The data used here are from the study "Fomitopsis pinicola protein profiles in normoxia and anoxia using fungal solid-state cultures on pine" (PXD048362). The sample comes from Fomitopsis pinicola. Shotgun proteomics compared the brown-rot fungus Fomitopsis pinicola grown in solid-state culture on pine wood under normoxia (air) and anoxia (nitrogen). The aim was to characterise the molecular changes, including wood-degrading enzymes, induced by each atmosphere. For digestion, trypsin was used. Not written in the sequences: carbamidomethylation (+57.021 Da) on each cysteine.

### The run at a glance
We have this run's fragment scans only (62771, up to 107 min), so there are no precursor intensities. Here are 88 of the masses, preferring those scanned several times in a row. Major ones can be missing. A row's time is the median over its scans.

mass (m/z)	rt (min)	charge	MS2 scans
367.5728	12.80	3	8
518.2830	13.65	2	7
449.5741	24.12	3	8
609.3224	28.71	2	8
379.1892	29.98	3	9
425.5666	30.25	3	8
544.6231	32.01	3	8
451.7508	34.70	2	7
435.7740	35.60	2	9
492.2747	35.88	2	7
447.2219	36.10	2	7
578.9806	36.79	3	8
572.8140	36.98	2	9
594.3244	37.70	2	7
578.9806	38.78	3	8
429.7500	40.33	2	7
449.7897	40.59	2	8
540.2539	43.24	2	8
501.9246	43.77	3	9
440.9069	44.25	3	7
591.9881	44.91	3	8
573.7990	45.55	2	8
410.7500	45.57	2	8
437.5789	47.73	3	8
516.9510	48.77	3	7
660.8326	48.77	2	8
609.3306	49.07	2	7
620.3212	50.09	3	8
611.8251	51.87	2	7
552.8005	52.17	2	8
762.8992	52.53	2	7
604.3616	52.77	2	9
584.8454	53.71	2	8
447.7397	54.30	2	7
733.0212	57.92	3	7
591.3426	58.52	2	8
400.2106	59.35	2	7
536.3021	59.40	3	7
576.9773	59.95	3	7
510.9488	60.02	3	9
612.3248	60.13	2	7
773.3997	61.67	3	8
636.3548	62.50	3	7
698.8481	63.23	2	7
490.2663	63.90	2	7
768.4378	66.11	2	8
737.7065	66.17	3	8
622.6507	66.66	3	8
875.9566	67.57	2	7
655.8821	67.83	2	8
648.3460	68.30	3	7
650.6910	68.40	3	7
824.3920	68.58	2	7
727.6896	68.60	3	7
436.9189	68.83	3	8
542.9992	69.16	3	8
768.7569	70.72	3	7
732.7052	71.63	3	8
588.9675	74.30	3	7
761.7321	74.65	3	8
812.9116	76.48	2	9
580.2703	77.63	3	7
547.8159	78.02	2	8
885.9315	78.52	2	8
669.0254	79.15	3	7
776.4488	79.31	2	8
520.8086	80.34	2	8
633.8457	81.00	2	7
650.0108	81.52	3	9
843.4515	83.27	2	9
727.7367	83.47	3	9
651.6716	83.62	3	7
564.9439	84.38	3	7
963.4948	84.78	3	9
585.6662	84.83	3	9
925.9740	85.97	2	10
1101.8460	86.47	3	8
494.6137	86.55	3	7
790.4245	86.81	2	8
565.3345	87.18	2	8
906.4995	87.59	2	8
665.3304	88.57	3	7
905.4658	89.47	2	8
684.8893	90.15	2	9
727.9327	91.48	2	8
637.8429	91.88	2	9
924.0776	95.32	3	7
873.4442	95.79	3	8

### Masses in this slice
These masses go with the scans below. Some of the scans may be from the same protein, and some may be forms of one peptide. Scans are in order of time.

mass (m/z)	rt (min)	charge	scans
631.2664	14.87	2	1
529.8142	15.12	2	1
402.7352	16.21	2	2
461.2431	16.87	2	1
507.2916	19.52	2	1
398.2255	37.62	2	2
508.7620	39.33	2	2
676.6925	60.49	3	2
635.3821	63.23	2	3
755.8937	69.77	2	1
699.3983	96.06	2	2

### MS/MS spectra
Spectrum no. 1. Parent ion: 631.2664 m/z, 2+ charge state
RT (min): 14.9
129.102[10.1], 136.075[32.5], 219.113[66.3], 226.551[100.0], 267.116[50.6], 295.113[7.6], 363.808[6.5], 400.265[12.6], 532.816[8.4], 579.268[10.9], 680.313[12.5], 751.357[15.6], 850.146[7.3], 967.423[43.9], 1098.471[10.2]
Fragment annotation:
ion	m/z
y5	579.268
y6 +T	680.313
y7 +A	751.357
y9 +SE	967.423
y10 +M	1098.471
b2 +YM	295.113
y1-H2O	129.102
a2	267.116
immonium Y	136.075
Best candidate: YMSEATSTDEK
Confidence: firm, 99%
Source protein: Heat shock protein 70 (FOMPIDRAFT_1025113, S8DVH0, Fomitopsis schrenkii)

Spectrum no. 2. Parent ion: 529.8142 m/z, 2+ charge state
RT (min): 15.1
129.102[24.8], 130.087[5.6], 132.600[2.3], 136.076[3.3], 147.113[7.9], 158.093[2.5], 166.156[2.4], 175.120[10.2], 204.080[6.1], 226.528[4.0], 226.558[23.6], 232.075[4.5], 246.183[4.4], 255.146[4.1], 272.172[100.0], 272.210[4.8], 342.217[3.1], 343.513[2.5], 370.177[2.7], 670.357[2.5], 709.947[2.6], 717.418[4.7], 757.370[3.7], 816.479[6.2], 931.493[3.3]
Fragment annotation:
ion	m/z
y1 +K	147.113
y2 +V	246.183
y7	717.418
y8 +V	816.479
b3 +KNV	342.217
y1-H2O	129.102
y1-NH3	130.087
Best candidate: KNVALESAVK
Confidence: good, 90%
Source protein: RING-type E3 ubiquitin transferase (DAEQUDRAFT_672676, A0A165P5T1, Daedalea quercina)

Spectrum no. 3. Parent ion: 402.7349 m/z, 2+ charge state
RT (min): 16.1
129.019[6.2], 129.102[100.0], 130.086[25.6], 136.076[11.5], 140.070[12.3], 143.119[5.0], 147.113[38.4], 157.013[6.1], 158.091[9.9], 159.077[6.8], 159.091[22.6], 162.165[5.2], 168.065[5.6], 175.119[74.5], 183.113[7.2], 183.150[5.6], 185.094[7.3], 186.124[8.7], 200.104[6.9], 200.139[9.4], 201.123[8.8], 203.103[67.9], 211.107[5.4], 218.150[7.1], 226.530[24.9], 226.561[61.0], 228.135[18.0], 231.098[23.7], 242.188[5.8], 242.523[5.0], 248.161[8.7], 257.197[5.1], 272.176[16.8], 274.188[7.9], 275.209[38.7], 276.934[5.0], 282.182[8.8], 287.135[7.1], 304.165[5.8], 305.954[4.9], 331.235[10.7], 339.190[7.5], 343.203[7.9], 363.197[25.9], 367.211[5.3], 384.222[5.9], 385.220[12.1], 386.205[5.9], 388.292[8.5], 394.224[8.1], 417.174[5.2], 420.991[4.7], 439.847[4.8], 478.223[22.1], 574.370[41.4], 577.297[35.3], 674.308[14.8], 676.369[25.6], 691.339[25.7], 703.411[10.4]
Fragment annotation: none made
Best candidate: not identified

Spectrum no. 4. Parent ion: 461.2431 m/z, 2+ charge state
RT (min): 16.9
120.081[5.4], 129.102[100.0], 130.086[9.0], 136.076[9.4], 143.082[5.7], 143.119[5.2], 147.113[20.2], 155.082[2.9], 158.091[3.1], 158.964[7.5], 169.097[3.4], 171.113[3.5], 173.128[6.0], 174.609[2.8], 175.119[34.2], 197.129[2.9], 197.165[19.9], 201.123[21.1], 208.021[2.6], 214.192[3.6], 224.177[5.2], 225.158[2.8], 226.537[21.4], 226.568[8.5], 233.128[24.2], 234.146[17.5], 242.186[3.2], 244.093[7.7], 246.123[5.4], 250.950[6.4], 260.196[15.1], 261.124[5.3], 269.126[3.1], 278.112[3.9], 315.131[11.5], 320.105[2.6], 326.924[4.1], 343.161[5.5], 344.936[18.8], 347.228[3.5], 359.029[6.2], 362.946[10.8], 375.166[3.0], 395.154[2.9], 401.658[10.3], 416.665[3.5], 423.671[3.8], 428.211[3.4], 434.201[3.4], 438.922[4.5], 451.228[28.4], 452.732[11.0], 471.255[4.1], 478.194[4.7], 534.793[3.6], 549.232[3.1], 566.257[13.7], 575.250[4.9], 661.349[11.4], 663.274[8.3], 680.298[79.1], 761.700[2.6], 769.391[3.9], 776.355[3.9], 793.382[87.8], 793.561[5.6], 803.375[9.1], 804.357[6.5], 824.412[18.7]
Fragment annotation:
ion	m/z
y1 +R	175.119
y3 +FE	451.228
y4 +D	566.257
y5 +N	680.298
y6 +L	793.382
b2 +KL	242.186
b4 +ND	471.255
y1-NH3	158.091
y3-NH3	434.201
y4-NH3	549.232
y5-NH3	663.274
y6-NH3	776.355
b2-H2O	224.177
b2-NH3	225.158
a2	214.192
prec-NH3++	452.732
internal-LND	343.161
immonium F	120.081
Best candidate: KLNDFER
Confidence: firm, 99%
Source protein: Uncharacterized protein (FOMPIDRAFT_1139037, S8G6N1, Fomitopsis schrenkii)

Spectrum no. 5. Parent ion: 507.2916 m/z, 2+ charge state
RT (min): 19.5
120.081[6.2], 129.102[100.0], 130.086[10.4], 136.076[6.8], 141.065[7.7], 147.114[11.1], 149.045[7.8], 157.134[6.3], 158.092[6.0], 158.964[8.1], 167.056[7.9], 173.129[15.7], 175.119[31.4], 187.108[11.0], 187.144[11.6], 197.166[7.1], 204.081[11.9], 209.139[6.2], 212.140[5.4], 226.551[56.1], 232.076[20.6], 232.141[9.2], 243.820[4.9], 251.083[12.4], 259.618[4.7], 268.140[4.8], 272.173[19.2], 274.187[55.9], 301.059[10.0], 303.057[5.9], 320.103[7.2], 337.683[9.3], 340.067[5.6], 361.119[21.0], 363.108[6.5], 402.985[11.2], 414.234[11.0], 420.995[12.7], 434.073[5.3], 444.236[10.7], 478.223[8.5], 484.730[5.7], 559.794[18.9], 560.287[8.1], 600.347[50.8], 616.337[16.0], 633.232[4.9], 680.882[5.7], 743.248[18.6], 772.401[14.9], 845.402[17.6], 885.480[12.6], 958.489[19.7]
Fragment annotation:
ion	m/z
y1 +R	175.119
y5	600.347
y7 +GD	772.401
y8 +L	885.480
b4	414.234
y1-NH3	158.092
Best candidate: KLGDPITNR
Confidence: fair, 80%
Runners-up: other - speculative, 20%
Source protein: Heat shock protein 70 (FOMPIDRAFT_1025113, S8DVH0, Fomitopsis schrenkii), if the peptide is right

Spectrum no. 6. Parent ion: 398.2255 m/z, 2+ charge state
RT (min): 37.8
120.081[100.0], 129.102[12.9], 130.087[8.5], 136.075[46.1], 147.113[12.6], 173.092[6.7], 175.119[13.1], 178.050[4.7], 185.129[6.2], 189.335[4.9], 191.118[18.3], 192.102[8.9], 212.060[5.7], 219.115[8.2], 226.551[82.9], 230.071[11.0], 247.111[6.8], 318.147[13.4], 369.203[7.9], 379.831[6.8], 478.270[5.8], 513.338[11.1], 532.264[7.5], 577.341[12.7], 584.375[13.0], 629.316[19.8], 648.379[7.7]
Fragment annotation:
ion	m/z
y1 +K	147.113
y4 +M(+15.99)LA	478.270
y5 +V	577.341
y6 +A	648.379
b2 +FA	219.115
y1-H2O	129.102
y1-NH3	130.087
a2	191.118
internal-AVM(+15.99)	318.147
immonium F	120.081
Best candidate: FAVM(+15.99)LAK
Confidence: firm, 98%
Source protein: Uncharacterized protein (FOMPIDRAFT_1139037, S8G6N1, Fomitopsis schrenkii)

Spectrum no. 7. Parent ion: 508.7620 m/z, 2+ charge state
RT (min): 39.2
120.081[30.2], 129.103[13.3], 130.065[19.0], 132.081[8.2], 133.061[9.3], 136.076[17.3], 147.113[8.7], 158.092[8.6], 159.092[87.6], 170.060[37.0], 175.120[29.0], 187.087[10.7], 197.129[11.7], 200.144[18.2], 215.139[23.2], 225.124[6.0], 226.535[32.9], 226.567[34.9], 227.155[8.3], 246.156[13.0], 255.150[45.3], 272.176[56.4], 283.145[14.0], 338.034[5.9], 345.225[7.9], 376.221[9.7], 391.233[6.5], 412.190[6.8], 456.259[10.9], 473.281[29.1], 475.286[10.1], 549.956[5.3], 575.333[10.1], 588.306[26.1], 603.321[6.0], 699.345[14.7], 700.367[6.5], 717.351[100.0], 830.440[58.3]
Fragment annotation:
ion	m/z
y1 +R	175.120
y2 +A	246.156
y3 +V	345.225
y4 +Q	473.281
y5 +D	588.306
y6 +E	717.351
y7 +L	830.440
y1-NH3	158.092
y4-NH3	456.259
y6-H2O	699.345
a2	272.176
immonium W	159.092
Best candidate: WLEDQVAR
Confidence: firm, 99%
Source protein: Heat shock protein 70 (FOMPIDRAFT_1025113, S8DVH0, Fomitopsis schrenkii)

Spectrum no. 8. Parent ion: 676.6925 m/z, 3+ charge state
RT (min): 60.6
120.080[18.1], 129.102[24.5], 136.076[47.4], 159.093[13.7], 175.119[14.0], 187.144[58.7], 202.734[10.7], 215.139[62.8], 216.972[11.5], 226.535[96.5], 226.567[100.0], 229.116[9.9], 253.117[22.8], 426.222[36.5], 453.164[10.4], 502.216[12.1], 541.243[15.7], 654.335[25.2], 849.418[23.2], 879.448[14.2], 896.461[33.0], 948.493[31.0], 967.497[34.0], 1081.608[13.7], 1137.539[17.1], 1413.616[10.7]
Fragment annotation:
ion	m/z
y1 +R	175.119
y3 +HN	426.222
y4 +D	541.243
y5 +I	654.335
y7 +EI	896.461
y8 +A	967.497
b9	849.418
b10 +V	948.493
Best candidate: SGPQTGHIAVIAEIIDHNR
Confidence: good, 90%
Source protein: Uncharacterized protein (FOMPIDRAFT_1139037, S8G6N1, Fomitopsis schrenkii)

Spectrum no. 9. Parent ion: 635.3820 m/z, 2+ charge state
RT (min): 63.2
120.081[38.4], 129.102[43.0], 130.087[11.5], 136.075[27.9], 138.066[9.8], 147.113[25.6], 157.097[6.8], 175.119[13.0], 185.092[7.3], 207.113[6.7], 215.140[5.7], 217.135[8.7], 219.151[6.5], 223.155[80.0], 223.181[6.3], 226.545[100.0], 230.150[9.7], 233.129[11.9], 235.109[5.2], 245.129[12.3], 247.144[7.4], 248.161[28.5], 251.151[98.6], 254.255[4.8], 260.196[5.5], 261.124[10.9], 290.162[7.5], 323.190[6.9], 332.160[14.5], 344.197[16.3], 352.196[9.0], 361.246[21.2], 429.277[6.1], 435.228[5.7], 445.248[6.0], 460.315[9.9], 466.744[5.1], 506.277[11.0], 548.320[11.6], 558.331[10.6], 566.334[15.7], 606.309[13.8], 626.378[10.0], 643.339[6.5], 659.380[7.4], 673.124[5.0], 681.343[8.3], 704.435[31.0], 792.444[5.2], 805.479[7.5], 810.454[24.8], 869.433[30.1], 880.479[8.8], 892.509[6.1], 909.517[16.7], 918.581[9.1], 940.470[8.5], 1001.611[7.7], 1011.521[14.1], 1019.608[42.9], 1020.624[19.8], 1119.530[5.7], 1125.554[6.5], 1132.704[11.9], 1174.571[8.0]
Fragment annotation:
ion	m/z
y1 +K	147.113
y2 +T	248.161
y3 +L	361.246
y4 +V	460.315
y6 +PF	704.435
y7 +T	805.479
y8 +L	918.581
y9 +T	1019.608
y10 +L	1132.704
b2 +HL	251.151
b3 +T	352.196
b5 +LT	566.334
b7 +PF	810.454
b8 +V	909.517
y1-H2O	129.102
y1-NH3	130.087
y2-H2O	230.150
y9-H2O	1001.611
y10-NH3++	558.331
b5-H2O	548.320
b6-H2O++	323.190
b7-H2O	792.444
a2	223.155
prec-H2O++	626.378
internal-LT	215.140
internal-PF-CO	217.135
internal-FV-CO	219.151
internal-PF	245.129
internal-FV	247.144
internal-PFV	344.197
internal-TPFV	445.248
immonium F	120.081
Best candidate: HLTLTPFVLTK
Confidence: firm, 99%
Source protein: Uncharacterized protein (FOMPIDRAFT_1139037, S8G6N1, Fomitopsis schrenkii)

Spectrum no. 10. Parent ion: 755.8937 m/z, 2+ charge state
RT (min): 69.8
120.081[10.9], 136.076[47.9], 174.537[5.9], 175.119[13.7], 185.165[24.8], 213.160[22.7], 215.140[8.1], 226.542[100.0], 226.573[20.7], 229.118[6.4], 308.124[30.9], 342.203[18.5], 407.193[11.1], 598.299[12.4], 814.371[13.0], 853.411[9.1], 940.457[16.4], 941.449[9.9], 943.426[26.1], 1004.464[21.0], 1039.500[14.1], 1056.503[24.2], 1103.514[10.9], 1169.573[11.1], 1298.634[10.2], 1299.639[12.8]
Fragment annotation:
ion	m/z
y1 +R	175.119
y4 +PYY	598.299
y6 +SE	814.371
y7 +E	943.426
y8 +L	1056.503
y9 +I	1169.573
y10 +E	1298.634
b2 +LV	213.160
b3 +E	342.203
a2	185.165
internal-VE	229.118
immonium Y	136.076
y10 isotope	1299.639
Best candidate: LVEILESEPYYR
Confidence: firm, 99%
Source protein: non-specific serine/threonine protein kinase (FOMPIDRAFT_1025177, S8F5H6, Fomitopsis schrenkii)

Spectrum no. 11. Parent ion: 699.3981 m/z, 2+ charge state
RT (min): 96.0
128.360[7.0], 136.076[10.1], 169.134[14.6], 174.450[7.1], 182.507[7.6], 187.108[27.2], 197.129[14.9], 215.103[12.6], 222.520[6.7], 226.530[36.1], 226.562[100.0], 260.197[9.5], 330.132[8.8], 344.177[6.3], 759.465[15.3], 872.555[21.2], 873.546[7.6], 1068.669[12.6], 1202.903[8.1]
Fragment annotation:
ion	m/z
y2 +LK	260.197
y7	759.465
y8 +L	872.555
y10 +PV	1068.669
b2 +DV	215.103
b3 +D	330.132
a2	187.108
Best candidate: DVDPVLTAVEVLK
Confidence: good, 90%
Source protein: Heat shock protein 70 (FOMPIDRAFT_1025113, S8DVH0, Fomitopsis schrenkii)

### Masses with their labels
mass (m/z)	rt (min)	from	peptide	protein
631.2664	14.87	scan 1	YMSEATSTDEK	Heat shock protein 70 (S8DVH0)
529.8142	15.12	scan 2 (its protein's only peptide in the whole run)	KNVALESAVK	RING-type E3 ubiquitin transferase (A0A165P5T1) (rests on one peptide)
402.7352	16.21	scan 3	unassigned	-
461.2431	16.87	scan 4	KLNDFER	Uncharacterized protein (S8G6N1)
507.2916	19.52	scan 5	KLGDPITNR (uncertain)	Heat shock protein 70 (S8DVH0), if the peptide is right
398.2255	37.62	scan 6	FAVM(+15.99)LAK	Uncharacterized protein (S8G6N1)
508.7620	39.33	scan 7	WLEDQVAR	Heat shock protein 70 (S8DVH0)
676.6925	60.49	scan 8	SGPQTGHIAVIAEIIDHNR	Uncharacterized protein (S8G6N1)
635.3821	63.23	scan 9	HLTLTPFVLTK	Uncharacterized protein (S8G6N1)
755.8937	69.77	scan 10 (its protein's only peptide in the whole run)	LVEILESEPYYR	non-specific serine/threonine protein kinase (S8F5H6) (rests on one peptide)
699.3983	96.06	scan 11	DVDPVLTAVEVLK	Heat shock protein 70 (S8DVH0)

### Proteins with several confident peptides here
- Scans 1, 7 and 11: 3 peptides of Heat shock protein 70 (FOMPIDRAFT_1025113, S8DVH0, Fomitopsis schrenkii). These scans cover residues 661-671, 693-700 and 707-719 of its 782 residues. Scan 5 may belong here too.
- Scans 4, 6, 8 and 9: 4 peptides of Uncharacterized protein (FOMPIDRAFT_1139037, S8G6N1, Fomitopsis schrenkii). These scans cover residues 22-40, 59-69 and 109-122 of its 138 residues.